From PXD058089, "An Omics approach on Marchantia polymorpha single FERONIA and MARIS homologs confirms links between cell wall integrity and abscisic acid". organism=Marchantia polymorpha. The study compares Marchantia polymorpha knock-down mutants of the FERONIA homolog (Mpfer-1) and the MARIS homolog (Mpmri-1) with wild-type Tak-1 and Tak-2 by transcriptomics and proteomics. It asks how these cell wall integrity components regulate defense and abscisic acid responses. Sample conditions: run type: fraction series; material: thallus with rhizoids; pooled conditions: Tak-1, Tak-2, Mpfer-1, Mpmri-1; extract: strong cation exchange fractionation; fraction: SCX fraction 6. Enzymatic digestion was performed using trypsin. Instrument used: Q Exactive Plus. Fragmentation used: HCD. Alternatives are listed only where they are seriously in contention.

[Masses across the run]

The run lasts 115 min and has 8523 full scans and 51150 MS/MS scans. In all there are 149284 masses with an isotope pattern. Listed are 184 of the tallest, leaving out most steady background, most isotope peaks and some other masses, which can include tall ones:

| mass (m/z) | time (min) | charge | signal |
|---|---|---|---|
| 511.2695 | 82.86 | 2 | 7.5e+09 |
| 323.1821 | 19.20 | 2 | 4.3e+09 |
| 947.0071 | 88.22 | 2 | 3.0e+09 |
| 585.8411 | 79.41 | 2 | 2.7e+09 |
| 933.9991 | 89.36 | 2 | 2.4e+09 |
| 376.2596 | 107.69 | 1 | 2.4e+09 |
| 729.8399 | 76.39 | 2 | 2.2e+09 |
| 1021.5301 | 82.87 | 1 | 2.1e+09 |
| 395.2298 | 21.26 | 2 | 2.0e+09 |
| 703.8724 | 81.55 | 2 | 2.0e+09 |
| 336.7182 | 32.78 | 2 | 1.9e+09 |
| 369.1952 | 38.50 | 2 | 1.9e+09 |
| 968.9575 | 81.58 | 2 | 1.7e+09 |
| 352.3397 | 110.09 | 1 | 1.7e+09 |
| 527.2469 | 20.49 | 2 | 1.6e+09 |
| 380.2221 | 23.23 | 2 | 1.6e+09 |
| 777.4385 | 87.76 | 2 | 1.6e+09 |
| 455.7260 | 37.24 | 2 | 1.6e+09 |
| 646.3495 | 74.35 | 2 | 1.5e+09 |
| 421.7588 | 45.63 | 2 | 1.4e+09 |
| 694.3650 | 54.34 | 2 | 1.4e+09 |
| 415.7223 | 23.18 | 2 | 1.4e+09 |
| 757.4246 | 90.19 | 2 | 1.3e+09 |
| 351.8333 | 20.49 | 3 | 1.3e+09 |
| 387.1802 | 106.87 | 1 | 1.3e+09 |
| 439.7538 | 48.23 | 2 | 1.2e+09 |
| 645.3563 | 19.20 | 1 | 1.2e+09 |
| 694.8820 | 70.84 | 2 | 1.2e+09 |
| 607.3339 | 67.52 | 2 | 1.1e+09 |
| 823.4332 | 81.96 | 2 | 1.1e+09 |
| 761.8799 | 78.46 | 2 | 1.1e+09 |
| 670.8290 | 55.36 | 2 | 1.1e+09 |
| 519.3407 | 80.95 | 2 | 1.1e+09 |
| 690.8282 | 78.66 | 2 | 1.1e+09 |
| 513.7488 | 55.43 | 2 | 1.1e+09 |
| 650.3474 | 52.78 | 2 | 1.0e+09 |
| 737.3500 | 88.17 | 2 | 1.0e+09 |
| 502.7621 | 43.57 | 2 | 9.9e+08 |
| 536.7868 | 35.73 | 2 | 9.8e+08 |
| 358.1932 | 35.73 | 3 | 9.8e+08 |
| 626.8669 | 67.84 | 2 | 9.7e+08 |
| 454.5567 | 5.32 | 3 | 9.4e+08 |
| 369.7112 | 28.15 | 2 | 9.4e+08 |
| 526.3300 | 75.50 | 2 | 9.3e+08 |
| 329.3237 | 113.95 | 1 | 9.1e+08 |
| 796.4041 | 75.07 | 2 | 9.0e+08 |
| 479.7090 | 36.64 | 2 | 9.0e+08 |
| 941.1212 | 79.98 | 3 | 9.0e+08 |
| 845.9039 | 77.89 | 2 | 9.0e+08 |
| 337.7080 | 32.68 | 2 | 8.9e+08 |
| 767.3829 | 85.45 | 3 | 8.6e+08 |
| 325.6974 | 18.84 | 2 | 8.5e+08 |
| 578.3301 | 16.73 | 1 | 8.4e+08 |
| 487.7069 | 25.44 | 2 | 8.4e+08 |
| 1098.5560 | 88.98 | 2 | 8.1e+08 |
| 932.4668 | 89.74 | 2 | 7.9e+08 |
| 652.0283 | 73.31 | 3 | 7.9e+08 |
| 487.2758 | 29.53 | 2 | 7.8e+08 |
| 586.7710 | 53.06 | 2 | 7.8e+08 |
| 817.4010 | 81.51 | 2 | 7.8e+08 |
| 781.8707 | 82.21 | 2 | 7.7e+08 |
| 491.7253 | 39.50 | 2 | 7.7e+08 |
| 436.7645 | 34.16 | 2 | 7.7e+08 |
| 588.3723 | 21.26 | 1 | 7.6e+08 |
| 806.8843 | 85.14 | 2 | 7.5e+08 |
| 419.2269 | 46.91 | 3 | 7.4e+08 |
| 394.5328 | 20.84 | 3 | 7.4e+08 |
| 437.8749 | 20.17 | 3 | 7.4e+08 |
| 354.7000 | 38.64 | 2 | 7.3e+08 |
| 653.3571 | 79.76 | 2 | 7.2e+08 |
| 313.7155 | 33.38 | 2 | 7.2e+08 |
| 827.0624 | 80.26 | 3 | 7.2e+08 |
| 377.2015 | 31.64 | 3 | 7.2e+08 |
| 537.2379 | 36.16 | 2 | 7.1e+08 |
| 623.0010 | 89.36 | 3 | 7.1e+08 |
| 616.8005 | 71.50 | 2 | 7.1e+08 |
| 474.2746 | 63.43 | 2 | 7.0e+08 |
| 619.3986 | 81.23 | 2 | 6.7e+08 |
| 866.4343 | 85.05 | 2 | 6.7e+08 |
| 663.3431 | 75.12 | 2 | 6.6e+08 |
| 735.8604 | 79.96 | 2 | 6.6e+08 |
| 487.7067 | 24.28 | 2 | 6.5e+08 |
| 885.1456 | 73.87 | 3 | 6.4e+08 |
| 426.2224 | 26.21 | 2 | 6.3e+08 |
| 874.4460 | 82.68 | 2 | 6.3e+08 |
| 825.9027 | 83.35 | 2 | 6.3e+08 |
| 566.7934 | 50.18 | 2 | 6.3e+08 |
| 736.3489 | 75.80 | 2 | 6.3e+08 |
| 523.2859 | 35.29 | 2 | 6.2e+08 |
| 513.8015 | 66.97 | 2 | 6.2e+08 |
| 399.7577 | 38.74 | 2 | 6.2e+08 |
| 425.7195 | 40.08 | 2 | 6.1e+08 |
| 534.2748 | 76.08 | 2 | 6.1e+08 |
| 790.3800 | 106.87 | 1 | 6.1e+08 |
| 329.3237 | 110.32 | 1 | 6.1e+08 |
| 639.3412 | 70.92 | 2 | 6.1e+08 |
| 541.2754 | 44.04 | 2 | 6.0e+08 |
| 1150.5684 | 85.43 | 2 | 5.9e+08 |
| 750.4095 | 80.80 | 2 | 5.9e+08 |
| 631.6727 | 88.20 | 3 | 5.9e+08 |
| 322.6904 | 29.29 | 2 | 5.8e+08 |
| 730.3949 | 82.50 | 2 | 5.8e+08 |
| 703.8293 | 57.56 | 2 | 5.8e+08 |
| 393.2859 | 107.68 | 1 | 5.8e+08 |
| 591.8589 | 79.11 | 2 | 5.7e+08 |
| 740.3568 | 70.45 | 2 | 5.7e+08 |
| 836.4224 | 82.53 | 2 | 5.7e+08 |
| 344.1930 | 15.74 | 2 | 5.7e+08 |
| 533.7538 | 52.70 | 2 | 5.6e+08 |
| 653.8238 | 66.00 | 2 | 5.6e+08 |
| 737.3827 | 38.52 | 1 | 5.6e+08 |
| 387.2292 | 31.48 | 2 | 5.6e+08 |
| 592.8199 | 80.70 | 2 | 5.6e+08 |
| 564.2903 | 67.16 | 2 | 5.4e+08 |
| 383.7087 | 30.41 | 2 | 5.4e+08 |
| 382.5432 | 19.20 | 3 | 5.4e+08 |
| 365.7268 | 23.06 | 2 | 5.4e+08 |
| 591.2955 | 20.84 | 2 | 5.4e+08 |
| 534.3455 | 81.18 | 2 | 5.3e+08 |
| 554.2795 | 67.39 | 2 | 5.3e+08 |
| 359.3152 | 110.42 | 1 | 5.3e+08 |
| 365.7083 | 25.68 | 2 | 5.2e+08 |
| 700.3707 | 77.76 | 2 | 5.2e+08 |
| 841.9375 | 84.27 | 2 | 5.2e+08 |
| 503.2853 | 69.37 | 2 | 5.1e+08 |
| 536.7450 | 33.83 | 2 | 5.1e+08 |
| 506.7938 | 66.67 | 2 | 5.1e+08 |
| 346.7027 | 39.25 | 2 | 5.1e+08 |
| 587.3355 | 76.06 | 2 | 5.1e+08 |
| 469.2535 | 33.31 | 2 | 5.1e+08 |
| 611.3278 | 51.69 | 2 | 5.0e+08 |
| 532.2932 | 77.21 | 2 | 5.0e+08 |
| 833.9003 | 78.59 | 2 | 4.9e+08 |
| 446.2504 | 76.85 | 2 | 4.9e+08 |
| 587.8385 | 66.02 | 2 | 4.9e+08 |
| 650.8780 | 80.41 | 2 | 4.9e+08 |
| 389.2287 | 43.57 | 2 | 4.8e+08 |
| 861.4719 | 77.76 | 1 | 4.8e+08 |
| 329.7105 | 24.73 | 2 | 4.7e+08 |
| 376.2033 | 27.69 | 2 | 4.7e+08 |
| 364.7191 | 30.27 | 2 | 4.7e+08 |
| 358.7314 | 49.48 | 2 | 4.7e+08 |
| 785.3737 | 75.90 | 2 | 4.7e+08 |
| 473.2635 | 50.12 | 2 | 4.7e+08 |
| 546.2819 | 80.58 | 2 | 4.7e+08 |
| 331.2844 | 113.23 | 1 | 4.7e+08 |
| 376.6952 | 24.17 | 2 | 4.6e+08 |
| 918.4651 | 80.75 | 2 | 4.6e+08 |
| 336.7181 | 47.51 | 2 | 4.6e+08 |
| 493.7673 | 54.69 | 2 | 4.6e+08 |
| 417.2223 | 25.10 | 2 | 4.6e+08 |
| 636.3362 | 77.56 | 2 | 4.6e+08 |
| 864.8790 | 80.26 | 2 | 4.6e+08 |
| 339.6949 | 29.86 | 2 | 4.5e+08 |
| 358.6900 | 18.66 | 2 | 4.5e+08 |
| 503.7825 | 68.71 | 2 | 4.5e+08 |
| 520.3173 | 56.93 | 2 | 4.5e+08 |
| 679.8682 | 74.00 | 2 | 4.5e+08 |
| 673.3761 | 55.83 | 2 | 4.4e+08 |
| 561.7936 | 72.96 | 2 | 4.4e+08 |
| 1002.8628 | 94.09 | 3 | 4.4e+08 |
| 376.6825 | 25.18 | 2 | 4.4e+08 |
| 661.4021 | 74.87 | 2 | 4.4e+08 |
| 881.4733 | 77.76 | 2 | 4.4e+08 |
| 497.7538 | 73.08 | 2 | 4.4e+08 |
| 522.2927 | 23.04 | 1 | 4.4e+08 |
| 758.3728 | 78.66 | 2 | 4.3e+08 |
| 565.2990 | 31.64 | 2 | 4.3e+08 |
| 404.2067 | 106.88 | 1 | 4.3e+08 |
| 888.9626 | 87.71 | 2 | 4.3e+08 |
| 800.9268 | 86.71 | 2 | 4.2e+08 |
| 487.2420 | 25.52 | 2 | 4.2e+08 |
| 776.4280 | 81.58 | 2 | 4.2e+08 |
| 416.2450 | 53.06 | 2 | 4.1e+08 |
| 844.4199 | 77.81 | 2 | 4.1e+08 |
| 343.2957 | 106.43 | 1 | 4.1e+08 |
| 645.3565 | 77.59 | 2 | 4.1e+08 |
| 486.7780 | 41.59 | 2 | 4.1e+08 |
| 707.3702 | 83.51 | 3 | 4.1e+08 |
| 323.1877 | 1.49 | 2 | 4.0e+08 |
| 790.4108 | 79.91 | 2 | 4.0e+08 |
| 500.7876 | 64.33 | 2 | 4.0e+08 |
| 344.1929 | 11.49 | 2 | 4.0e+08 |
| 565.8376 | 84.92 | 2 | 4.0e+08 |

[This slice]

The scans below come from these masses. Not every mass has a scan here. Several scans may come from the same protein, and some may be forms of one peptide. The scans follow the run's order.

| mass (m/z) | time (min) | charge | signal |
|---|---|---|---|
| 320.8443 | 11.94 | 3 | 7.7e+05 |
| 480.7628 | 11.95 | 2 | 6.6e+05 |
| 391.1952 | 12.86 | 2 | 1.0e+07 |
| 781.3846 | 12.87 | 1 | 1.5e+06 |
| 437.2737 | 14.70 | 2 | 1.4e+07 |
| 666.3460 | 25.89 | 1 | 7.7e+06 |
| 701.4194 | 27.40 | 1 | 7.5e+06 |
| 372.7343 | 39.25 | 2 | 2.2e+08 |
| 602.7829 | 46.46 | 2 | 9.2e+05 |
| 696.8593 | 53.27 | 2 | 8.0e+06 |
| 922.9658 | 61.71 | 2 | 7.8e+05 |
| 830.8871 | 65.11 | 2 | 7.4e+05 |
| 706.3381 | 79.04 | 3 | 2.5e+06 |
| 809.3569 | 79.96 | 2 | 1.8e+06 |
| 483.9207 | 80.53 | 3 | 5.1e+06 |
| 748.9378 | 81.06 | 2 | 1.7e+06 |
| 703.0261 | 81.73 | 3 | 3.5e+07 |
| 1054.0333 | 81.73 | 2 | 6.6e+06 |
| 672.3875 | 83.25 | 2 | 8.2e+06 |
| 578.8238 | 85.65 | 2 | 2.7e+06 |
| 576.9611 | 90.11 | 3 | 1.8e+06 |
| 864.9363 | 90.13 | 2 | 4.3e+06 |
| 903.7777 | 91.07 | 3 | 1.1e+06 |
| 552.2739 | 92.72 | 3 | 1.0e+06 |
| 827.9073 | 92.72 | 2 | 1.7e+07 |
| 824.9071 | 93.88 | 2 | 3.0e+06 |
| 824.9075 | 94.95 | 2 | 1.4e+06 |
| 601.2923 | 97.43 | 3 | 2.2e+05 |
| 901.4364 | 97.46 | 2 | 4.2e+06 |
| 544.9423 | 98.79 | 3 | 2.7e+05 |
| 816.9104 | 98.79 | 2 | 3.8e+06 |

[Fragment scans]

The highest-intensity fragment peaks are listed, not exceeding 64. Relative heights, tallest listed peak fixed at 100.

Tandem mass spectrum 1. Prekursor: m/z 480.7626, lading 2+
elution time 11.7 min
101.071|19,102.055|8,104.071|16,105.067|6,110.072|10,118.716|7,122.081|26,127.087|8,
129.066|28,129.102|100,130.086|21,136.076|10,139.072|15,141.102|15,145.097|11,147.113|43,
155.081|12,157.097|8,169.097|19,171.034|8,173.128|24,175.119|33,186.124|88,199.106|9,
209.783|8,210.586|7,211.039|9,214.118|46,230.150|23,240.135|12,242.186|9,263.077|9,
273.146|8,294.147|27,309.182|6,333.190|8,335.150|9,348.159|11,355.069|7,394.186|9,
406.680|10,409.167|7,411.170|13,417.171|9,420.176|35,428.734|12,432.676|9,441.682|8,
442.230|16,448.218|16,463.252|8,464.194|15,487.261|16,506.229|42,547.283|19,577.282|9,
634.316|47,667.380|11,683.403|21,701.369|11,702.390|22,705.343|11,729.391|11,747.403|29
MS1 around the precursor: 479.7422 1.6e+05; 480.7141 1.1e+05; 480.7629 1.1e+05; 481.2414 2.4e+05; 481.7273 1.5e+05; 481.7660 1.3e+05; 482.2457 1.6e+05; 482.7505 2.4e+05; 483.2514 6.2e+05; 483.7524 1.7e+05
Rank 1: NVLKPDM(ox)K, 99%
From: NAD-dependent epimerase/dehydratase domain-containing protein (AXG93_3105s1010, A0A176WLD9)
Annotated peaks:
y1-H2O 129.102
y1-NH3 130.086
y1 147.113
a2 186.124
b2 214.118
y2-CH4SO 230.150
y2 294.147
y3 409.167
y4-CH4SO 442.230
y4 506.229
y5 634.316
b6 667.380
y6-CH4SO 683.403
y6-H2O 729.391
y6 747.403

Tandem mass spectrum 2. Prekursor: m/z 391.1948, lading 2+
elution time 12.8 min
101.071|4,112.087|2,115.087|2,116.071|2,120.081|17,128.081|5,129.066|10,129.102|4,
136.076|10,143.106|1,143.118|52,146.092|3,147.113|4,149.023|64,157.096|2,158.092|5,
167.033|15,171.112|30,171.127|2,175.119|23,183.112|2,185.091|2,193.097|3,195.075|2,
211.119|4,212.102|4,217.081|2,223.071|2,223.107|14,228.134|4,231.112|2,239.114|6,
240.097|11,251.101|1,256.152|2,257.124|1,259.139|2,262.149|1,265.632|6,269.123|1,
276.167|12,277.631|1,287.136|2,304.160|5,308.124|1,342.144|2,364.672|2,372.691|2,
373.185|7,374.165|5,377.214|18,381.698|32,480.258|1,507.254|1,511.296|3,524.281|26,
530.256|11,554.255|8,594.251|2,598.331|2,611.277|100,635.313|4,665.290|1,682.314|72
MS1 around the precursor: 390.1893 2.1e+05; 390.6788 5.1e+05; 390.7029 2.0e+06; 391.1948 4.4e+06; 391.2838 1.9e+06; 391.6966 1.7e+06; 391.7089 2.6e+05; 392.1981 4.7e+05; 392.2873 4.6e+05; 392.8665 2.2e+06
Rank 1: VAGYSER, 98%
From: NADP-dependent oxidoreductase domain-containing protein (Mp_6g07940, A0AAF6BPP9)
Annotated peaks:
int(AG-CO) 101.071
imm. R-NH3 112.087
int(AG) 129.066
imm. Y 136.076
a2 143.118
y1-NH3 158.092
b2 171.112
y1 175.119
int(SE) 217.081
int(YS-CO) 223.107
b3 228.134
int(YS) 251.101
y4(2+) 277.631
y2-NH3 287.136
y2 304.160
int(GYS) 308.124
b4-H2O 373.185
y3-NH3 374.165
y4 554.255
y5-NH3 594.251
y5 611.277
y6-NH3 665.290
y6 682.314

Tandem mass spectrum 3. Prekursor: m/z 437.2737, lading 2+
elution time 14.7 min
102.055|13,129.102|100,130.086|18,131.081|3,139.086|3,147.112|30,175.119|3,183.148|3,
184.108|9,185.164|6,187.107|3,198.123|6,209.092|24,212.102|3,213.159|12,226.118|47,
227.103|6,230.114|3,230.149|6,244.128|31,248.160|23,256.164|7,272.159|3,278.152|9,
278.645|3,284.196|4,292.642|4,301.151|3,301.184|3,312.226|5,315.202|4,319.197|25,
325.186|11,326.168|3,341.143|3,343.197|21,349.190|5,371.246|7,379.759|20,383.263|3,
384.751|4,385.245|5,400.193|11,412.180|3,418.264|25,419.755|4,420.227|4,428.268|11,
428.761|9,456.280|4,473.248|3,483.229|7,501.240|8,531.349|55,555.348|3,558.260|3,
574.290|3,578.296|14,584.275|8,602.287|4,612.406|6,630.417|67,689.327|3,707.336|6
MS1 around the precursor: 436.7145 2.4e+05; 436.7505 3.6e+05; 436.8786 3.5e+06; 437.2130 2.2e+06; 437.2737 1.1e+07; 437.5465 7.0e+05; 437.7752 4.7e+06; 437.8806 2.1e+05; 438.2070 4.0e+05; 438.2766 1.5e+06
Rank 1: DKVIVATK, 99%
From: NADP-dependent oxidoreductase domain-containing protein (Mp_6g07940, A0AAF6BPP9)
Annotated peaks:
y1-H2O 129.102
y1-NH3 130.086
y1 147.112
int(VI-CO) 185.164
int(VI) 213.159
b2-H2O 226.118
b2-NH3 227.103
y2-H2O 230.149
b2 244.128
y2 248.160
int(VAT) 272.159
int(IVA) 284.196
y3-H2O 301.184
int(VIV) 312.226
a3 315.202
y3 319.197
b3-H2O 325.186
b3-NH3 326.168
b3 343.197
y7-NH3(2+) 371.246
y7(2+) 379.759
int(VIVA) 383.263
int(IVAT) 385.245
y4 418.264
precursor-H2O(2+) 428.268
precursor-NH3(2+) 428.761
b4 456.280
y5 531.349
b5 555.348
y6-H2O 612.406
y6 630.417

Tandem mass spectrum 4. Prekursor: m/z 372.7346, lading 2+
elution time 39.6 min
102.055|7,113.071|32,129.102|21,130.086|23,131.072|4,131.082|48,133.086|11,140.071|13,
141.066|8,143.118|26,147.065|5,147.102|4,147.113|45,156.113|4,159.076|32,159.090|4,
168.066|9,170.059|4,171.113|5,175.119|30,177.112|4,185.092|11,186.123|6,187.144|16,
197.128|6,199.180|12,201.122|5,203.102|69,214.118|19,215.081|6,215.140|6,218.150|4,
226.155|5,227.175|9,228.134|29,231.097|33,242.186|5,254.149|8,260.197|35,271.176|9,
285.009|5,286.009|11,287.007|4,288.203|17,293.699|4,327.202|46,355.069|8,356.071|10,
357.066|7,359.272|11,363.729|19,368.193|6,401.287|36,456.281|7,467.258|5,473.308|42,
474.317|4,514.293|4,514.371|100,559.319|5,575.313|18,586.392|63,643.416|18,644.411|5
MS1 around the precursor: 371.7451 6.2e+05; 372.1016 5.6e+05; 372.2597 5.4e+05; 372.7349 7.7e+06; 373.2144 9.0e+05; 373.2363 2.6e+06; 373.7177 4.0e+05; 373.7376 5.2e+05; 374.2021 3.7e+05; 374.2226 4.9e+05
Rank 1: GTLNVLK, 80%
From: NAD-dependent epimerase/dehydratase domain-containing protein (AXG93_3105s1010, A0A176WLD9), if the peptide is right
Annotated peaks:
y1-H2O 129.102
y1-NH3 130.086
a2 131.082
b2-H2O 141.066
y1 147.113
b2 159.076
y2-H2O 242.186
b3-H2O 254.149
y2 260.197
y5(2+) 293.699
int(LNV) 327.202
precursor-H2O(2+) 363.729
b4-H2O 368.193
y4-NH3 456.281
b5-H2O 467.258
y4 473.308
y5 586.392

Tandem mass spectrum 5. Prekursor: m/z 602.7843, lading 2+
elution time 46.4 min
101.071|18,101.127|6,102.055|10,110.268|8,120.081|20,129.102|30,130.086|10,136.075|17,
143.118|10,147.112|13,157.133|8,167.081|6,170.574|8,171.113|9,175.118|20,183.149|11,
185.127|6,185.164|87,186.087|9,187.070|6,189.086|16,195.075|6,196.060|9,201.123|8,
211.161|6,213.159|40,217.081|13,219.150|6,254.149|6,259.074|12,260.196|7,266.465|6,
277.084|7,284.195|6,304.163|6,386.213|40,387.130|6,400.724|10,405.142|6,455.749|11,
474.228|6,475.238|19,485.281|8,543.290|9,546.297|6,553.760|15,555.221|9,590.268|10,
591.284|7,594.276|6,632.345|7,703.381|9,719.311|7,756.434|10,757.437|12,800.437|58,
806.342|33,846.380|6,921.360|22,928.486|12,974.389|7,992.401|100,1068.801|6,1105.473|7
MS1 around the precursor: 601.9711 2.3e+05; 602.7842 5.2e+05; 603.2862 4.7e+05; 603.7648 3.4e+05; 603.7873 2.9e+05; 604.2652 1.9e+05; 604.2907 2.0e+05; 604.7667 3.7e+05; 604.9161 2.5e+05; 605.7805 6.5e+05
Rank 1: VLADSEDNWR, 99%
From: S-acyltransferase (AXG93_48s1280, A0A176VVE8)
Annotated peaks:
imm. E 102.055
y1 175.118
a2 185.164
b2 213.159
b3 284.195
y3 475.238
y4 590.268
precursor-NH3(2+) 594.276
y5 719.311
y6 806.342
y7 921.360
y8-H2O 974.389
y8 992.401
y9 1105.473

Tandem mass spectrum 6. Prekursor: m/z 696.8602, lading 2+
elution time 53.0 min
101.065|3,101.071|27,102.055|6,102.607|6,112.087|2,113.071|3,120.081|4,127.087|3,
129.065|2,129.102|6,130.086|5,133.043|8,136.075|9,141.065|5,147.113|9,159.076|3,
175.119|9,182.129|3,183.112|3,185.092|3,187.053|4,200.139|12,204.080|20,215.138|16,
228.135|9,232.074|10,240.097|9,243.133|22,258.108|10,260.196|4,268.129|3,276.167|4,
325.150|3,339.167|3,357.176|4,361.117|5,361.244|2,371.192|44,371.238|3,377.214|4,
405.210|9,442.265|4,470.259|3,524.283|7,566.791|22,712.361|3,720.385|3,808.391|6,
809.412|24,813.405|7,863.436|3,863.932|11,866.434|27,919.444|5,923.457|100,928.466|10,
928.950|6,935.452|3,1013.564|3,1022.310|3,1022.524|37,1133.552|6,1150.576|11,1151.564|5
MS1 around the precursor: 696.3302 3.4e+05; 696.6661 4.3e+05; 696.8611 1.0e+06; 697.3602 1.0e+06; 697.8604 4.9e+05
Rank 1: IEQVGGPSTFTTR, 99%
From: Coenzyme Q-binding protein COQ10 START domain-containing protein (AXG93_3415s1250, A0A176WGY9)
Annotated peaks:
imm. Q 101.071
imm. E 102.055
imm. R-NH3 112.087
imm. F 120.081
y1 175.119
int(PS) 185.092
int(QV-CO) 200.139
a2 215.138
int(QV) 228.135
int(EQ-H2O) 240.097
b2 243.133
int(EQ) 258.108
y2 276.167
int(EQV-H2O) 339.167
int(EQV) 357.176
b3 371.192
y3 377.214
y7(2+) 405.210
a4 442.265
b4 470.259
y4 524.283
y11-H2O(2+) 566.791
y6 712.361
y7 809.412
y8 866.434
y9 923.457
y10 1022.524
y11-NH3 1133.552
y11 1150.576

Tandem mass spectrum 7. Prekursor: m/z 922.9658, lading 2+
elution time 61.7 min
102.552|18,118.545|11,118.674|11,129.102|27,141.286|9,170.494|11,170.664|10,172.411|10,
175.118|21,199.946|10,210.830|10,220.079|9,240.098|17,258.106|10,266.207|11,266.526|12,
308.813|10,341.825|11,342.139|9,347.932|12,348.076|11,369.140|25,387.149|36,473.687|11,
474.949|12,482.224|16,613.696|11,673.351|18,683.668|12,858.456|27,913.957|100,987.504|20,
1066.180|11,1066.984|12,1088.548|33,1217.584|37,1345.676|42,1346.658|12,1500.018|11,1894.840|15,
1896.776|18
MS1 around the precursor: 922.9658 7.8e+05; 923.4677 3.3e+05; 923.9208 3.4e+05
Rank 1: EQEIKETEAELQLER, 99%
From: AAA+ ATPase domain-containing protein (AXG93_1783s1130, A0A176VC03)
Annotated peaks:
y1 175.118
b2-H2O 240.098
b2 258.106
b3-H2O 369.140
b3 387.149
b4-H2O 482.224
y11(2+) 673.351
y7 858.456
precursor-H2O(2+) 913.957
y8 987.504
y9 1088.548
y10 1217.584
y11 1345.676

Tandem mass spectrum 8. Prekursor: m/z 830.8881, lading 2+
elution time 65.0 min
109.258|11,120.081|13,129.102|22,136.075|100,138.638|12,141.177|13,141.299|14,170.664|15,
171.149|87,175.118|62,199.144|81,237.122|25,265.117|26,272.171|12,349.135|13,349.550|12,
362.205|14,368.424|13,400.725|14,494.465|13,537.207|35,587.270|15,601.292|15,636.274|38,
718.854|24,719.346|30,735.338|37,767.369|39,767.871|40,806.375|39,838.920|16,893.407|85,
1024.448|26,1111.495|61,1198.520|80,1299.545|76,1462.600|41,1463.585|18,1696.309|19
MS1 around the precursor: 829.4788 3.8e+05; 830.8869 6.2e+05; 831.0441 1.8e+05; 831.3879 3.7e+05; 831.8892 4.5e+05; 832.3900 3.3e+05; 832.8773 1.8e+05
Rank 1: VVYTSSMSAVVC(cam)SDR, 99%
From: NAD-dependent epimerase/dehydratase domain-containing protein (AXG93_3105s1010, A0A176WLD9)
Annotated peaks:
imm. Y 136.075
a2 171.149
y1 175.118
b2 199.144
int(YT-CO) 237.122
int(YT) 265.117
b3 362.205
y4 537.207
y5 636.274
y6 735.338
y7 806.375
y8 893.407
y9 1024.448
y10 1111.495
y11 1198.520
y12 1299.545
y13 1462.600

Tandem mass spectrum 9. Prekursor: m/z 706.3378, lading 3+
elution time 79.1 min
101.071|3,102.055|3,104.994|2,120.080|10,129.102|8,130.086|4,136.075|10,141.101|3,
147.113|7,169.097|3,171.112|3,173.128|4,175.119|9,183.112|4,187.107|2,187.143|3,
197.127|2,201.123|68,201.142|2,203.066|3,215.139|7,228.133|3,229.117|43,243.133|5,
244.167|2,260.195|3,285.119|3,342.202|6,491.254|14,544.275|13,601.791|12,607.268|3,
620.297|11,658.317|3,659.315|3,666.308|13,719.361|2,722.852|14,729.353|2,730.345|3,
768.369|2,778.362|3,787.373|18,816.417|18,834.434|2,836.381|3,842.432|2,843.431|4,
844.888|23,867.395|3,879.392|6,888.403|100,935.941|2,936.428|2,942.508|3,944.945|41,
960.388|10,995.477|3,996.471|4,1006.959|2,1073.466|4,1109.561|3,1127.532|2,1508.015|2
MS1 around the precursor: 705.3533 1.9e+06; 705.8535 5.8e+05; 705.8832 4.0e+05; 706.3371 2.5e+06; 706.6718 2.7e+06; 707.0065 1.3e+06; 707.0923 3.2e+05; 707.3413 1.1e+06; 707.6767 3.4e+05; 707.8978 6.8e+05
Rank 1: DLISDELEDRDPVEGATSR, 99%
From: Chloride channel protein (Mp_1g24100, A0AAF6ATQ1)
Annotated peaks:
imm. E 102.055
y1 175.119
int(PV) 197.127
a2 201.123
int(SD) 203.066
int(EL-CO) 215.139
b2 229.117
int(EL) 243.133
b3 342.202
y5 491.254
y10(2+) 544.275
y11(2+) 601.791
y6 620.297
y12(2+) 666.308
y7 719.361
y13(2+) 722.852
b7-H2O 768.369
y14-H2O(2+) 778.362
y14(2+) 787.373
y8 816.417
y15-NH3(2+) 836.381
y15(2+) 844.888
y16-H2O(2+) 879.392
y16(2+) 888.403
y17-H2O(2+) 935.941
y17-NH3(2+) 936.428
y17(2+) 944.945

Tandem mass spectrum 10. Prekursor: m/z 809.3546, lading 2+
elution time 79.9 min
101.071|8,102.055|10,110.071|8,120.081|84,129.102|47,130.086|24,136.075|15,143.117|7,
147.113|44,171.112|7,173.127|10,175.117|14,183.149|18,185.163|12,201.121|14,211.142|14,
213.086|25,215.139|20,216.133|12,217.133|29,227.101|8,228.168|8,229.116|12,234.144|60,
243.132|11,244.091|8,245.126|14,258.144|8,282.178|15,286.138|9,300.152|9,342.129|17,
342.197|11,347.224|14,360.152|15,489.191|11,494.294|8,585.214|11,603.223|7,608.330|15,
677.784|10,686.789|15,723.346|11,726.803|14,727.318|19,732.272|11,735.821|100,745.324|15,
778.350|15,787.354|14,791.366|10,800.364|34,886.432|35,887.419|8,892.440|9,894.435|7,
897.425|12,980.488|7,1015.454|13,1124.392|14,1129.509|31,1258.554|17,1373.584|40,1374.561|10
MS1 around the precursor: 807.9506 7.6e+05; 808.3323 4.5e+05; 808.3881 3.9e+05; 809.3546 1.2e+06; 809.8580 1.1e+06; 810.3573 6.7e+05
Rank 1: FPDENEYDNFLSK, 99%
From: Peptidase M16 N-terminal domain-containing protein (Mp_1g01290, A0AAF6AK98)
Annotated peaks:
imm. E 102.055
imm. F 120.081
y1-H2O 129.102
y1-NH3 130.086
imm. Y 136.075
y1 147.113
int(LS-CO) 173.127
int(LS) 201.121
int(PD) 213.086
y2-H2O 216.133
a2 217.133
y2 234.144
int(EN) 244.091
b2 245.126
int(PDE) 342.129
y3 347.224
b3 360.152
b4 489.191
y4 494.294
b5-H2O 585.214
y5 608.330
y12-H2O(2+) 726.803
y12-NH3(2+) 727.318
b6 732.272
y12(2+) 735.821
precursor-H2O(2+) 800.364
y7 886.432
y8 1015.454
b9 1124.392
y9 1129.509
y10 1258.554
y11 1373.584

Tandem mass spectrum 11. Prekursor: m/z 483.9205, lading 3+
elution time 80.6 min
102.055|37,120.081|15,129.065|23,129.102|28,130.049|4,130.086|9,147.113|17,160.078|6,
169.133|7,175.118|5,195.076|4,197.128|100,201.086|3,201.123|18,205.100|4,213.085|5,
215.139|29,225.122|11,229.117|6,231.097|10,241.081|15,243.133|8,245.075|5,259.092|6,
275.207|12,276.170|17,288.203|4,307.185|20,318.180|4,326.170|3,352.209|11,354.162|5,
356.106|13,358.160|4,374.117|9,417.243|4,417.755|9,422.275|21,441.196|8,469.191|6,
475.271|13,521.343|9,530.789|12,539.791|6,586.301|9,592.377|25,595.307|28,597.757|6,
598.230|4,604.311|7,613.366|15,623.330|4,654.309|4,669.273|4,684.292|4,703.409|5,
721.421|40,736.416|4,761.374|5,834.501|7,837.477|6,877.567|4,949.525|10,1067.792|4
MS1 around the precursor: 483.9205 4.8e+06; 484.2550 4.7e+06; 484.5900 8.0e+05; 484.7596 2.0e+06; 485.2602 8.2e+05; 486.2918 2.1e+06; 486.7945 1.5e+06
Rank 1: EIEEDIEAVFKK, 99%
From: NADP-dependent oxidoreductase domain-containing protein (Mp_6g07940, A0AAF6BPP9)
Annotated peaks:
a1 102.055
imm. F 120.081
y1-H2O 129.102
y1-NH3 130.086
y1 147.113
int(EA) 201.086
int(DI-CO) 201.123
a2 215.139
b2-H2O 225.122
int(DI) 229.117
int(EE-CO) 231.097
int(EE-H2O) 241.081
b2 243.133
int(ED) 245.075
int(EE) 259.092
y2 275.207
int(FK) 276.170
int(AVF) 318.180
y6-H2O(2+) 352.209
b3-H2O 354.162
int(EED-H2O) 356.106
int(EDI) 358.160
int(EED) 374.117
y7(2+) 417.755
y3 422.275
y8(2+) 475.271
y4 521.343
y9-H2O(2+) 530.789
y9(2+) 539.791
y5 592.377
y10-H2O(2+) 595.307
b5-H2O 598.230
y10(2+) 604.311
y6-H2O 703.409
y6 721.421
y7 834.501
y8 949.525

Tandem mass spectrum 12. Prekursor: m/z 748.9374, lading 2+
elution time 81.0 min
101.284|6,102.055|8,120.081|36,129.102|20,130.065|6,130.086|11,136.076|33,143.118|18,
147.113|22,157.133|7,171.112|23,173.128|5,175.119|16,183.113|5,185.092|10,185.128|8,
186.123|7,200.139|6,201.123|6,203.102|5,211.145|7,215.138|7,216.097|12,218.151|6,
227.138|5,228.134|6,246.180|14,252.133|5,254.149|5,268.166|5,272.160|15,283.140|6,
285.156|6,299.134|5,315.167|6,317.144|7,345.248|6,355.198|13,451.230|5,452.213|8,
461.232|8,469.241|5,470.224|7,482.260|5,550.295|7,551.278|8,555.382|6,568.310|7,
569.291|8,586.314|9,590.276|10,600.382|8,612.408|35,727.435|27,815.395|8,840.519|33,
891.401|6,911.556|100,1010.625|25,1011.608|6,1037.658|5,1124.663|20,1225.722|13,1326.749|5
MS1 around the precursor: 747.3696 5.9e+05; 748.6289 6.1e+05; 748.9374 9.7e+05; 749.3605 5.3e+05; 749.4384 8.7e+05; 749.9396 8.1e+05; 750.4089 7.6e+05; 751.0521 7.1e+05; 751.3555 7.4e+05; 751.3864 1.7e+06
Rank 1: GLTTNVALDGPLVVK, 99%
From: Peptidase M16 N-terminal domain-containing protein (Mp_1g01290, A0AAF6AK98)
Annotated peaks:
y1-H2O 129.102
y1-NH3 130.086
a2 143.118
y1 147.113
int(AL-CO) 157.133
b2 171.112
int(TT-H2O) 185.092
int(AL) 185.128
int(TT) 203.102
int(PL) 211.145
int(LT) 215.138
int(TN) 216.097
y2 246.180
b3-H2O 254.149
int(GPL) 268.166
b3 272.160
int(NVA) 285.156
int(TTN-H2O) 299.134
int(TNV) 315.167
int(TTN) 317.144
y3 345.248
b4-H2O 355.198
b5-H2O 469.241
b5-NH3 470.224
y5 555.382
b6-H2O 568.310
b6-NH3 569.291
b6 586.314
y6 612.408
y7 727.435
y8 840.519
y9 911.556
y10 1010.625
y11 1124.663
y12 1225.722
y13 1326.749

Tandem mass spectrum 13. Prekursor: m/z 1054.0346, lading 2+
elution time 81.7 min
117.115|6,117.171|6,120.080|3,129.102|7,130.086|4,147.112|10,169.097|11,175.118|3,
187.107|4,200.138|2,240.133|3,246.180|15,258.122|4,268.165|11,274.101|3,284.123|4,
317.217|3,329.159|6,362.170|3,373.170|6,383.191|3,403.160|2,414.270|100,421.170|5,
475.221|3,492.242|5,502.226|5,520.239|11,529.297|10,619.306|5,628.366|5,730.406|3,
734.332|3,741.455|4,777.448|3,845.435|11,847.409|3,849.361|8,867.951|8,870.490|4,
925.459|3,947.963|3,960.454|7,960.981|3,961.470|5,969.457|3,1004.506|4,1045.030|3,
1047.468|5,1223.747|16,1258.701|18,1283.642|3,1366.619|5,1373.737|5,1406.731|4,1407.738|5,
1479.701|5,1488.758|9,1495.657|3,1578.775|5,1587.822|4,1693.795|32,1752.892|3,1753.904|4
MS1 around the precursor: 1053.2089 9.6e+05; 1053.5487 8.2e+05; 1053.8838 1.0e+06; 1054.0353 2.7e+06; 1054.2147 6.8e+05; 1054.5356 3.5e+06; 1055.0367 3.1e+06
Rank 1: VSADFVDDPYKEIVDPAVK, 99%
From: NAD-dependent epimerase/dehydratase domain-containing protein (AXG93_3105s1010, A0A176WLD9)
Annotated peaks:
imm. F 120.080
y1-H2O 129.102
y1-NH3 130.086
y1 147.112
b2-H2O 169.097
b2 187.107
b3-H2O 240.133
y2 246.180
int(PAV) 268.165
int(SAD) 274.101
int(DPA) 284.123
y3 317.217
int(DFV) 362.170
b4 373.170
int(VDPA) 383.191
y4 414.270
int(SADF) 421.170
a5 492.242
b5-H2O 502.226
b5 520.239
y5 529.297
b6 619.306
y6 628.366
b7 734.332
y7 741.455
b15(2+) 847.409
b8 849.361
y15(2+) 867.951
y8 870.490
y16(2+) 925.459
y17(2+) 960.981
y18(2+) 1004.506
precursor-H2O(2+) 1045.030
y11 1258.701
b12 1366.619
y12 1373.737
b13 1479.701
y13 1488.758
b14 1578.775
y14 1587.822
b15 1693.795

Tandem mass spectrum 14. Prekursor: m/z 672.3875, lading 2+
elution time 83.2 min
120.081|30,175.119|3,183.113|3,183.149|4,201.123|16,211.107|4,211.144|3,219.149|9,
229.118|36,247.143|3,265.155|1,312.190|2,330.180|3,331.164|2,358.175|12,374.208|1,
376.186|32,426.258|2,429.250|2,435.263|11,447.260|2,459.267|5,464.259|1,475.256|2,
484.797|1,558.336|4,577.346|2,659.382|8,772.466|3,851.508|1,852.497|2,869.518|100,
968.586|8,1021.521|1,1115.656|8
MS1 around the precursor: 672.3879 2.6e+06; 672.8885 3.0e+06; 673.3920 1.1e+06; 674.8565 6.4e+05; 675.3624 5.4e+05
Rank 1: EVFVPLTVGGGIR, 99%
From: Imidazole glycerol phosphate synthase hisHF (AXG93_2175s1650, A0A176W7H7)
Annotated peaks:
imm. F 120.081
y1 175.119
int(PL-CO) 183.149
a2 201.123
b2-H2O 211.107
int(PL) 211.144
int(VF-CO) 219.149
b2 229.118
int(VF) 247.143
int(PLT) 312.190
b3-H2O 358.175
b3 376.186
y9-H2O(2+) 426.258
y9(2+) 435.263
a4 447.260
y5 459.267
b4 475.256
y10(2+) 484.797
y6 558.336
y7 659.382
y8 772.466
y9-H2O 851.508
y9-NH3 852.497
y9 869.518
y10 968.586
y11 1115.656

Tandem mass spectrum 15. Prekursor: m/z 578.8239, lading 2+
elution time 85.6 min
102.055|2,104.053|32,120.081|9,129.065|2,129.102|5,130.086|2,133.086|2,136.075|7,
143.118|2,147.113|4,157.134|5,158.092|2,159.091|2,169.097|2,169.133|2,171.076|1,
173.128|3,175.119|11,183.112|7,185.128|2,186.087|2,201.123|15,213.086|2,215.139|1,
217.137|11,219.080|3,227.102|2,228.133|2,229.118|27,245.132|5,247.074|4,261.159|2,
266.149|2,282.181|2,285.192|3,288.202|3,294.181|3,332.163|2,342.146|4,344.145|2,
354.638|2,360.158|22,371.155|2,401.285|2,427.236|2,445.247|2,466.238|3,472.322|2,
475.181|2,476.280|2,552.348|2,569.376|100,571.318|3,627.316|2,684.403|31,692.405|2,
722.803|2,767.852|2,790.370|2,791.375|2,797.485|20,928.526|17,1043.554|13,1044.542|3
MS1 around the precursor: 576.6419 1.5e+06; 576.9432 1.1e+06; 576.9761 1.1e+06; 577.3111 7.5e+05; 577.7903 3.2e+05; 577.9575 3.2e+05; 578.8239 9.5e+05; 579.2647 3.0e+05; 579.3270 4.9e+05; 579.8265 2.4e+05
Rank 1: LDMLDPALLR, 99%
From: AAA+ ATPase domain-containing protein (AXG93_1783s1130, A0A176VC03)
Annotated peaks:
imm. M 104.053
int(AL-CO) 157.134
y1-NH3 158.092
int(PA) 169.097
y1 175.119
int(AL) 185.128
a2 201.123
int(DP) 213.086
int(ML-CO) 217.137
int(DM-CO) 219.080
b2 229.118
int(ML) 245.132
int(DM) 247.074
int(PAL) 282.181
y5(2+) 285.192
y2 288.202
a3 332.163
b3-H2O 342.146
b3 360.158
y3 401.285
y4 472.322
int(DMLD) 475.181
y5-NH3 552.348
y5 569.376
y6 684.403
y7 797.485
y8 928.526
y9 1043.554

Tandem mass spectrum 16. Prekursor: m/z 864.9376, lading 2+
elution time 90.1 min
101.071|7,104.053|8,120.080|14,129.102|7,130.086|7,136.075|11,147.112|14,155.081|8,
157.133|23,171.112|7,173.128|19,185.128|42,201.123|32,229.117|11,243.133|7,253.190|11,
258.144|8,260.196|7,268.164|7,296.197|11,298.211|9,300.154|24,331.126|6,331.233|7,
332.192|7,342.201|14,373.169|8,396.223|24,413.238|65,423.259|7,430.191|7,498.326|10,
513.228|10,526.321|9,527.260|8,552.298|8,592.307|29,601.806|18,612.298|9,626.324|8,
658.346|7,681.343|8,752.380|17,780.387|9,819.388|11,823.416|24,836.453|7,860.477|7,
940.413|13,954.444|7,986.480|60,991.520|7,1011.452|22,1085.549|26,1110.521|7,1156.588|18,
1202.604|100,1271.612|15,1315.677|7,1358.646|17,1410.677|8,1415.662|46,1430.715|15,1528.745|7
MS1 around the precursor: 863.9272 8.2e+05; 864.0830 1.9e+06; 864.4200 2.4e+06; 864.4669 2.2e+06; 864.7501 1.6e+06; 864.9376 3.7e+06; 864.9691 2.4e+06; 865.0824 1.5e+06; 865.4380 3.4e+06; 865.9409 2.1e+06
Rank 1: ISIGSDAVYAAEEYLK, 99%
From: Imidazole glycerol phosphate synthase hisHF (AXG93_2175s1650, A0A176W7H7)
Annotated peaks:
y1-H2O 129.102
y1-NH3 130.086
imm. Y 136.075
y1 147.112
a2 173.128
b2 201.123
int(SIG) 258.144
y2 260.196
b3-H2O 296.197
int(GSDA) 331.126
int(IGSD) 373.169
y3 423.259
y4 552.298
y5 681.343
y6 752.380
y7 823.416
y8 986.480
y9 1085.549
y10 1156.588
y11 1271.612
y12 1358.646
y13 1415.662
y14 1528.745
Apparently also in the isolation window: ALIDLPNMDAETIALK (2+), giving b2 185.128, b3 298.211, y3 331.233, b4 413.238, b5 526.321, y11 1202.604, y13 1430.715

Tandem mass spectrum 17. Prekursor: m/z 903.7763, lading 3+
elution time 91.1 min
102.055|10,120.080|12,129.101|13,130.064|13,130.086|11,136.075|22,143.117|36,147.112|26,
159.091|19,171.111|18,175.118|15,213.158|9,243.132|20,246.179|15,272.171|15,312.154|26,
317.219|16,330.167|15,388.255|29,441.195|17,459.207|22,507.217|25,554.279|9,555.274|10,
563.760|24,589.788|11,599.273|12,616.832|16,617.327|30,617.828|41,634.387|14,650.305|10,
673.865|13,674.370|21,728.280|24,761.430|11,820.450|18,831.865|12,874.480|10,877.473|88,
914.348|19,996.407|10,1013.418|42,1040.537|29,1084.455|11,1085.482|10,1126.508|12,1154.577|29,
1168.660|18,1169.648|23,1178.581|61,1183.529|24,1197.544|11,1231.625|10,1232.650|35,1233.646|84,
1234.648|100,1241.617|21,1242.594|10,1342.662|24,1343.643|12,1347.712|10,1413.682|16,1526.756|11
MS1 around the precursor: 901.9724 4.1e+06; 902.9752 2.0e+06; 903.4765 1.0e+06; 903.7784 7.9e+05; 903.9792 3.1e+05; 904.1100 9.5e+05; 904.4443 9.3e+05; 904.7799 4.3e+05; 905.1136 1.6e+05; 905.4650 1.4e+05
Rank 1: AVPSEANNDWVLATSNYGGEFVAAVK, 99%
From: Imidazole glycerol phosphate synthase hisHF (AXG93_2175s1650, A0A176W7H7)
Annotated peaks:
imm. E 102.055
imm. F 120.080
y1-H2O 129.101
y1-NH3 130.086
imm. Y 136.075
a2 143.117
y1 147.112
imm. W 159.091
b2 171.111
y2 246.179
y3 317.219
y4 388.255
b6 555.274
y6 634.387
y8 820.450
y9 877.473
y10 1040.537
b10 1084.455
y11 1154.577
b11 1183.529
y12 1241.617
y13 1342.662
y14 1413.682
y15 1526.756

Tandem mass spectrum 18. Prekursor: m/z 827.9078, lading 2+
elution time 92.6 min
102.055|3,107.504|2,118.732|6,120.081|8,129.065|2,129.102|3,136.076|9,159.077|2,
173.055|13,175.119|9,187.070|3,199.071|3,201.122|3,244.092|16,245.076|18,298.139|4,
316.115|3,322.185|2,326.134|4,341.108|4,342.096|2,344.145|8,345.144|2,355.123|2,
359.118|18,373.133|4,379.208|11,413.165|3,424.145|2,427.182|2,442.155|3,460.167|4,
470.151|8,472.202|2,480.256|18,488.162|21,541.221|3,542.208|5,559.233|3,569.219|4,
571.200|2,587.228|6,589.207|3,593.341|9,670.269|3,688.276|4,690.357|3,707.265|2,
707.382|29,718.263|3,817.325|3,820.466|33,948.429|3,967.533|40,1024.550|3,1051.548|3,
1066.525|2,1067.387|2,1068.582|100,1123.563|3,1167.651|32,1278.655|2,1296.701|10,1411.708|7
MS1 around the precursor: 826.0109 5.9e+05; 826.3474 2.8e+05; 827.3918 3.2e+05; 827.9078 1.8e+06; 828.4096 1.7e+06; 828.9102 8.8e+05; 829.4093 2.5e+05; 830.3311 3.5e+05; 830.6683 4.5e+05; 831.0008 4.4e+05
Rank 1: DGADEVTFLNITGFR, 99%
From: Imidazole glycerol phosphate synthase hisHF (AXG93_2175s1650, A0A176W7H7)
Annotated peaks:
imm. E 102.055
imm. F 120.081
int(GA) 129.065
int(TG) 159.077
b2 173.055
y1 175.119
int(AD) 187.070
int(VT) 201.122
b3 244.092
int(DE) 245.076
int(ADE) 316.115
y2 322.185
int(DEV-H2O) 326.134
b4-H2O 341.108
int(DEV) 344.145
b4 359.118
int(GADE) 373.133
y3 379.208
a5 460.167
b5-H2O 470.151
y4 480.256
b5 488.162
a6 559.233
b6-H2O 569.219
b6 587.228
y5 593.341
b7-H2O 670.269
b7 688.276
y6-NH3 690.357
y6 707.382
y7 820.466
b9 948.429
y8 967.533
y9-NH3 1051.548
y9 1068.582
y10 1167.651
y11 1296.701
y12 1411.708

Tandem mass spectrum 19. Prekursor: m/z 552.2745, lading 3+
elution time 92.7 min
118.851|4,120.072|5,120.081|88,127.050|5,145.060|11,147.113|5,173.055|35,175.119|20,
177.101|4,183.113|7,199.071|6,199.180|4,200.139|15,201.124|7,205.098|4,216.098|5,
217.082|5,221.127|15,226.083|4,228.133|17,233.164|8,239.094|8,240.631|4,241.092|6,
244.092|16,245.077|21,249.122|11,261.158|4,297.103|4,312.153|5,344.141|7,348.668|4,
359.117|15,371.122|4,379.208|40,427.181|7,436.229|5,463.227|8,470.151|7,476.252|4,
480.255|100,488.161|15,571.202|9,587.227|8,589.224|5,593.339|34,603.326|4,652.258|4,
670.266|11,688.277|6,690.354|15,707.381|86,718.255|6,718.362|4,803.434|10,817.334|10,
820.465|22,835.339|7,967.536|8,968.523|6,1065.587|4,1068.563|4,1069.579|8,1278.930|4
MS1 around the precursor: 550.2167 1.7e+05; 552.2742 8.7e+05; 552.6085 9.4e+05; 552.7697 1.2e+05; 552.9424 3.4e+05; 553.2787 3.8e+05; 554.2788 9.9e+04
The same neutral mass as scan 18, in a different charge state and at about the same time. Shared peaks include scan 18's b7, y1, y3, y4, y5, y6, y7 and y8.
Rank 1: DGADEVTFLNITGFR, 99%
From: Imidazole glycerol phosphate synthase hisHF (AXG93_2175s1650, A0A176W7H7)
Annotated peaks:
imm. F 120.081
a2 145.060
b2 173.055
y1 175.119
int(GF-CO) 177.101
int(VT-H2O) 183.113
int(LN-CO) 200.139
int(VT) 201.124
int(GF) 205.098
a3 216.098
int(DE-CO) 217.082
int(TF-CO) 221.127
b3-H2O 226.083
int(LN) 228.133
int(FL-CO) 233.164
y4(2+) 240.631
b3 244.092
int(DE) 245.077
int(TF) 249.122
int(FL) 261.158
int(DEV) 344.141
b4 359.117
y3 379.208
y4-NH3 463.227
b5-H2O 470.151
int(TFLN) 476.252
y4 480.255
b5 488.161
b6 587.227
y5 593.339
b7-H2O 670.266
b7 688.277
y6-NH3 690.354
y6 707.381
y7-NH3 803.434
b8-H2O 817.334
y7 820.465
b8 835.339
y8 967.536

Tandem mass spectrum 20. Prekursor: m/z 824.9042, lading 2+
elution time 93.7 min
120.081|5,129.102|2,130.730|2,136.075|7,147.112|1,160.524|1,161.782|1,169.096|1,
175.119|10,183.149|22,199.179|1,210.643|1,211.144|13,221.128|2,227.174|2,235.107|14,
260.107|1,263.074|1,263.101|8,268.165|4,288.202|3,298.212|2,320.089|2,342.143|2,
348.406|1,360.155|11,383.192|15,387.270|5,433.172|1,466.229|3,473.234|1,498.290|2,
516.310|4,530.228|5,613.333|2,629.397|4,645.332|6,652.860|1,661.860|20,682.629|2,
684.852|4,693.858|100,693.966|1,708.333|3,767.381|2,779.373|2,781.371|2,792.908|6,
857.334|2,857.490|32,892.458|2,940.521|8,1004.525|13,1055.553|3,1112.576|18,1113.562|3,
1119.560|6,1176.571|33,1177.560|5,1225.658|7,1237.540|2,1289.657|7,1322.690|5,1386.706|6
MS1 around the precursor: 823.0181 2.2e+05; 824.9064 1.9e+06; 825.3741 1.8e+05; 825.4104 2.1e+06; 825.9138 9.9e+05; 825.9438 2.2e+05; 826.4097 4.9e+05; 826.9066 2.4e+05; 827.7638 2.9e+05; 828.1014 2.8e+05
Rank 1: DFPLGDM(ox)PMLEVLR, 99%
From: Imidazole glycerol phosphate synthase hisHF (AXG93_2175s1650, A0A176W7H7)
Annotated peaks:
imm. F 120.081
y1 175.119
int(PL-CO) 183.149
int(PL) 211.144
a2 235.107
b2 263.101
int(PLG) 268.165
y2 288.202
int(GDM(ox)) 320.089
b3-H2O 342.143
b3 360.155
int(PLGD) 383.192
y3 387.270
int(LGDM(ox)) 433.172
b4 473.234
y4 516.310
int(PLGDM(ox)) 530.228
y11-CH4SO(2+) 613.333
y5 629.397
y11(2+) 645.332
y12-CH4SO(2+) 661.860
y12-H2O(2+) 684.852
y12(2+) 693.858
precursor-CH4SO(2+) 792.908
y7 857.490
y8-CH4SO 940.521
y8 1004.525
y9-CH4SO 1055.553
y10-CH4SO 1112.576
y9 1119.560
y10 1176.571
y11-CH4SO 1225.658
y11 1289.657
y12 1386.706

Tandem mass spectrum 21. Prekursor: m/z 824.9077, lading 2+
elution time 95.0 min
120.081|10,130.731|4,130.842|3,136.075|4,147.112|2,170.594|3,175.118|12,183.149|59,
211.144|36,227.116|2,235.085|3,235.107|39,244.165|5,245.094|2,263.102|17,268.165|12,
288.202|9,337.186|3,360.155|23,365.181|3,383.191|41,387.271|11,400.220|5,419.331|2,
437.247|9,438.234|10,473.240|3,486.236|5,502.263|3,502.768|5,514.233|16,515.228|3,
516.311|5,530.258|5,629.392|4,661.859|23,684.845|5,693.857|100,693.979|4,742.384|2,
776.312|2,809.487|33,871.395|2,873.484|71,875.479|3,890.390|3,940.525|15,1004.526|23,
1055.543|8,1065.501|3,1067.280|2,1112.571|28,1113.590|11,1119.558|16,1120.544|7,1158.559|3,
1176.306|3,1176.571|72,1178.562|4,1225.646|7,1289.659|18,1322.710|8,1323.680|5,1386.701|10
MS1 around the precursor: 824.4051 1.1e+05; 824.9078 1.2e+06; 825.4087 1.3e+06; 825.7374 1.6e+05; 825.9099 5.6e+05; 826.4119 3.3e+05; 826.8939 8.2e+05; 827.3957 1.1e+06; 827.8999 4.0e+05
The same precursor as scan 20. A modification may sit on another residue here, which would move the fragments between the two sites. Shared peaks include that scan's y4, y5, y8, y9, y10, y11, y12 and y12(2+).
Rank 1: DFPLGDMPM(ox)LEVLR, 99%
From: Imidazole glycerol phosphate synthase hisHF (AXG93_2175s1650, A0A176W7H7)
Annotated peaks:
imm. F 120.081
y1 175.118
int(PL-CO) 183.149
int(PL) 211.144
a2 235.107
b2-H2O 245.094
b2 263.102
int(PLG) 268.165
y2 288.202
b3 360.155
int(PLGD) 383.191
y3 387.271
y7(2+) 437.247
b4 473.240
a5 502.263
y8(2+) 502.768
int(PLGDM) 514.233
y4 516.311
b5 530.258
y5 629.392
y12-CH4SO(2+) 661.859
y12-H2O(2+) 684.845
y12(2+) 693.857
y7-CH4SO 809.487
y7 873.484
y8-CH4SO 940.525
y8 1004.526
y10-CH4SO 1112.571
y9 1119.558
y10-H2O 1158.559
y10 1176.571
y11 1289.659
y12-CH4SO 1322.710
y12 1386.701

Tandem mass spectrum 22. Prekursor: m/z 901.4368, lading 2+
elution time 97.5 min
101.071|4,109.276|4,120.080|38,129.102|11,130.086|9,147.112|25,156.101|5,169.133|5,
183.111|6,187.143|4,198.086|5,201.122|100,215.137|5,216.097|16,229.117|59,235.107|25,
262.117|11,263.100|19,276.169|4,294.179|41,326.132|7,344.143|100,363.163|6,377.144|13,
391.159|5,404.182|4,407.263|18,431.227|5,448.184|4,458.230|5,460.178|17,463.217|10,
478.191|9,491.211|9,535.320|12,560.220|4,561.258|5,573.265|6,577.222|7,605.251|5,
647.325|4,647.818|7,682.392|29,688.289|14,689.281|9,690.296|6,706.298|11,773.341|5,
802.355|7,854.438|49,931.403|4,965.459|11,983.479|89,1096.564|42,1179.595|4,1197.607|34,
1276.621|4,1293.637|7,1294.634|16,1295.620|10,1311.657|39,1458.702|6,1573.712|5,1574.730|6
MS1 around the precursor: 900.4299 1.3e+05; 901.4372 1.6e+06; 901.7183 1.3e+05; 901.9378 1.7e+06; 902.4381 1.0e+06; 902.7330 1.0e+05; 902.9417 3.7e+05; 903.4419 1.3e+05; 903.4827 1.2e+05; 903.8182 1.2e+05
Rank 1: DIDFNTIEGDFQIFK, 99%
From: Coenzyme Q-binding protein COQ10 START domain-containing protein (AXG93_3415s1250, A0A176WGY9)
Annotated peaks:
imm. Q 101.071
imm. F 120.080
y1-H2O 129.102
y1-NH3 130.086
y1 147.112
int(TI-CO) 187.143
int(NT-H2O) 198.086
a2 201.122
int(TI) 215.137
int(NT) 216.097
b2 229.117
int(DF-CO) 235.107
int(FN) 262.117
int(DF) 263.100
y2-H2O 276.169
y2 294.179
b3-H2O 326.132
b3 344.143
int(FNT) 363.163
int(DFN) 377.144
int(DFQ) 391.159
y3 407.263
int(GDFQ) 448.184
a4 463.217
int(DFNT) 478.191
b4 491.211
y4 535.320
b5 605.251
y11-H2O(2+) 647.325
y11-NH3(2+) 647.818
y5 682.392
b6-H2O 688.289
b6-NH3 689.281
b6 706.298
b7-NH3 802.355
y7 854.438
b8-NH3 931.403
y8-H2O 965.459
y8 983.479
y9 1096.564
y10-H2O 1179.595
y10 1197.607
y11-H2O 1293.637
y11-NH3 1294.634
y11 1311.657

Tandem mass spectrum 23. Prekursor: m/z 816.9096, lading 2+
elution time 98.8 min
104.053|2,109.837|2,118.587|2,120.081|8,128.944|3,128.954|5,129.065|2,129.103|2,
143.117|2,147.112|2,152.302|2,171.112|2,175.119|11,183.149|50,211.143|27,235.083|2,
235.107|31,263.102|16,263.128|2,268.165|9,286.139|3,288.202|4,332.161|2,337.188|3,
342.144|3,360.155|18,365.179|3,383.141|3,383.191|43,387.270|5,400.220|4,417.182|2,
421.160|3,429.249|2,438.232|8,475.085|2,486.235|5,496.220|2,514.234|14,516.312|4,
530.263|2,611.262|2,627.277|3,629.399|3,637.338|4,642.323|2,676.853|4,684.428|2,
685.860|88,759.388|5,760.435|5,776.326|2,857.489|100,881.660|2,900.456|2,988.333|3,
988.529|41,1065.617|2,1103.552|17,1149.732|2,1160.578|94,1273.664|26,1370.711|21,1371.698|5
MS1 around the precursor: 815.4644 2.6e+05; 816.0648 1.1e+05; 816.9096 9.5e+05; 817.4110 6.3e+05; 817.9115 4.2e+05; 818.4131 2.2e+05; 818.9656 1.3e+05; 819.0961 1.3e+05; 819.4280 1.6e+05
Against scan 20, the neutral mass is about 15.99 Da lighter. The peaks in common include scan 20's b2, b3, y1, y2, y3, y4, y5 and y7. Shifted by that mass, divided by the ion's charge: that scan's y8 to 988.529, y9 to 1103.552, y10 to 1160.578, y11 to 1273.664, y11(2+) to 637.338.
Rank 1: DFPLGDMPMLEVLR, 99%
From: Imidazole glycerol phosphate synthase hisHF (AXG93_2175s1650, A0A176W7H7)
Annotated peaks:
imm. M 104.053
imm. F 120.081
int(LG-CO) 143.117
int(LG) 171.112
y1 175.119
int(PL-CO) 183.149
int(PL) 211.143
a2 235.107
b2 263.102
int(PLG) 268.165
int(LGD) 286.139
y2 288.202
a3 332.161
b3-H2O 342.144
b3 360.155
int(PLGD) 383.191
y3 387.270
int(LGDM) 417.182
y7(2+) 429.249
int(PLGDM) 514.234
y4 516.312
b5 530.263
b6-H2O 627.277
y5 629.399
y11(2+) 637.338
y12-H2O(2+) 676.853
y12(2+) 685.860
y13(2+) 759.388
y6 760.435
b7 776.326
y7 857.489
y8 988.529
y9 1103.552
y10 1160.578
y11 1273.664
y12 1370.711

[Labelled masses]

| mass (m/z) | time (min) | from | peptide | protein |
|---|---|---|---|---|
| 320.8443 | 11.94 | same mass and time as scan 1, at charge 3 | NVLKPDM(ox)K | NAD-dependent epimerase/dehydratase domain-containing protein (A0A176WLD9) |
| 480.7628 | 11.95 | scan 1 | NVLKPDM(ox)K | NAD-dependent epimerase/dehydratase domain-containing protein (A0A176WLD9) |
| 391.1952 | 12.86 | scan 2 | VAGYSER | NADP-dependent oxidoreductase domain-containing protein (A0AAF6BPP9) |
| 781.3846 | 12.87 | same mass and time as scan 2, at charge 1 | VAGYSER | NADP-dependent oxidoreductase domain-containing protein (A0AAF6BPP9) |
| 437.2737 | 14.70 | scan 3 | DKVIVATK | NADP-dependent oxidoreductase domain-containing protein (A0AAF6BPP9) |
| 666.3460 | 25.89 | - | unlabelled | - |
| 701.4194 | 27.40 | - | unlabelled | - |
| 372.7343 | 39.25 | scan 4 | GTLNVLK (uncertain) | NAD-dependent epimerase/dehydratase domain-containing protein (A0A176WLD9), if the peptide is right |
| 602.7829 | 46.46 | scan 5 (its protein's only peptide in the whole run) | VLADSEDNWR | S-acyltransferase (A0A176VVE8) (rests on one peptide) |
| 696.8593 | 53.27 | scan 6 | IEQVGGPSTFTTR | Coenzyme Q-binding protein COQ10 START domain-containing protein (A0A176WGY9) |
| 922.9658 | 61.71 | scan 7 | EQEIKETEAELQLER | AAA+ ATPase domain-containing protein (A0A176VC03) |
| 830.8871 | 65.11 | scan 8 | VVYTSSMSAVVC(cam)SDR | NAD-dependent epimerase/dehydratase domain-containing protein (A0A176WLD9) |
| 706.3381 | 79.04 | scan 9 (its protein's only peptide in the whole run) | DLISDELEDRDPVEGATSR | Chloride channel protein (A0AAF6ATQ1) (rests on one peptide) |
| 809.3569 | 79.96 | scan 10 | FPDENEYDNFLSK | Peptidase M16 N-terminal domain-containing protein (A0AAF6AK98) |
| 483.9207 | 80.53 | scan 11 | EIEEDIEAVFKK | NADP-dependent oxidoreductase domain-containing protein (A0AAF6BPP9) |
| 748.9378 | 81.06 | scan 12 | GLTTNVALDGPLVVK | Peptidase M16 N-terminal domain-containing protein (A0AAF6AK98) |
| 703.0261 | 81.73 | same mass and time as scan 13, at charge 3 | VSADFVDDPYKEIVDPAVK | NAD-dependent epimerase/dehydratase domain-containing protein (A0A176WLD9) |
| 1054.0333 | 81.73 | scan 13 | VSADFVDDPYKEIVDPAVK | NAD-dependent epimerase/dehydratase domain-containing protein (A0A176WLD9) |
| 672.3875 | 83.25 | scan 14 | EVFVPLTVGGGIR | Imidazole glycerol phosphate synthase hisHF (A0A176W7H7) |
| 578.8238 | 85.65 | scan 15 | LDMLDPALLR | AAA+ ATPase domain-containing protein (A0A176VC03) |
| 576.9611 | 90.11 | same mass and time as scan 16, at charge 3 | ISIGSDAVYAAEEYLK | Imidazole glycerol phosphate synthase hisHF (A0A176W7H7) |
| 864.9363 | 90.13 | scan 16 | ISIGSDAVYAAEEYLK | Imidazole glycerol phosphate synthase hisHF (A0A176W7H7) |
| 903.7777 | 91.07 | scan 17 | AVPSEANNDWVLATSNYGGEFVAAVK | Imidazole glycerol phosphate synthase hisHF (A0A176W7H7) |
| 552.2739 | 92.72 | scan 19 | DGADEVTFLNITGFR | Imidazole glycerol phosphate synthase hisHF (A0A176W7H7) |
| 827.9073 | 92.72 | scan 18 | DGADEVTFLNITGFR | Imidazole glycerol phosphate synthase hisHF (A0A176W7H7) |
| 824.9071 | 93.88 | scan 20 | DFPLGDM(ox)PMLEVLR | Imidazole glycerol phosphate synthase hisHF (A0A176W7H7) |
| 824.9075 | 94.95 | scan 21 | DFPLGDMPM(ox)LEVLR | Imidazole glycerol phosphate synthase hisHF (A0A176W7H7) |
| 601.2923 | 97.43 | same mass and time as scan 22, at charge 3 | DIDFNTIEGDFQIFK | Coenzyme Q-binding protein COQ10 START domain-containing protein (A0A176WGY9) |
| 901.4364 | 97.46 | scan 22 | DIDFNTIEGDFQIFK | Coenzyme Q-binding protein COQ10 START domain-containing protein (A0A176WGY9) |
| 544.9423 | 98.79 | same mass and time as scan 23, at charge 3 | DFPLGDMPMLEVLR | Imidazole glycerol phosphate synthase hisHF (A0A176W7H7) |
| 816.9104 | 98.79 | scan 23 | DFPLGDMPMLEVLR | Imidazole glycerol phosphate synthase hisHF (A0A176W7H7) |

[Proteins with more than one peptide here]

- Scans 1, 8 and 13: 3 peptides of NAD-dependent epimerase/dehydratase domain-containing protein (AXG93_3105s1010, A0A176WLD9). These scans cover residues 100-118, 136-150 and 294-301 of its 347 residues. Scan 4 may belong here too.
- Scans 2, 3 and 11: 3 peptides of NADP-dependent oxidoreductase domain-containing protein (Mp_6g07940, A0AAF6BPP9). These scans cover residues 129-143 and 389-400 of its 406 residues.
- Scans 6 and 22: 2 peptides of Coenzyme Q-binding protein COQ10 START domain-containing protein (AXG93_3415s1250, A0A176WGY9). These scans cover residues 245-259 and 264-276 of its 330 residues.
- Scans 7 and 15: 2 peptides of AAA+ ATPase domain-containing protein (AXG93_1783s1130, A0A176VC03). These scans cover residues 122-136 and 513-522 of its 898 residues.
- Scans 10 and 12: 2 peptides of Peptidase M16 N-terminal domain-containing protein (Mp_1g01290, A0AAF6AK98). These scans cover residues 91-105 and 270-282 of its 1157 residues.
- Scans 14, 16, 17, 18, 19, 20, 21 and 23: 5 peptides of Imidazole glycerol phosphate synthase hisHF (AXG93_2175s1650, A0A176W7H7). These scans cover residues 209-234, 339-367, 372-384 and 411-426 of its 599 residues.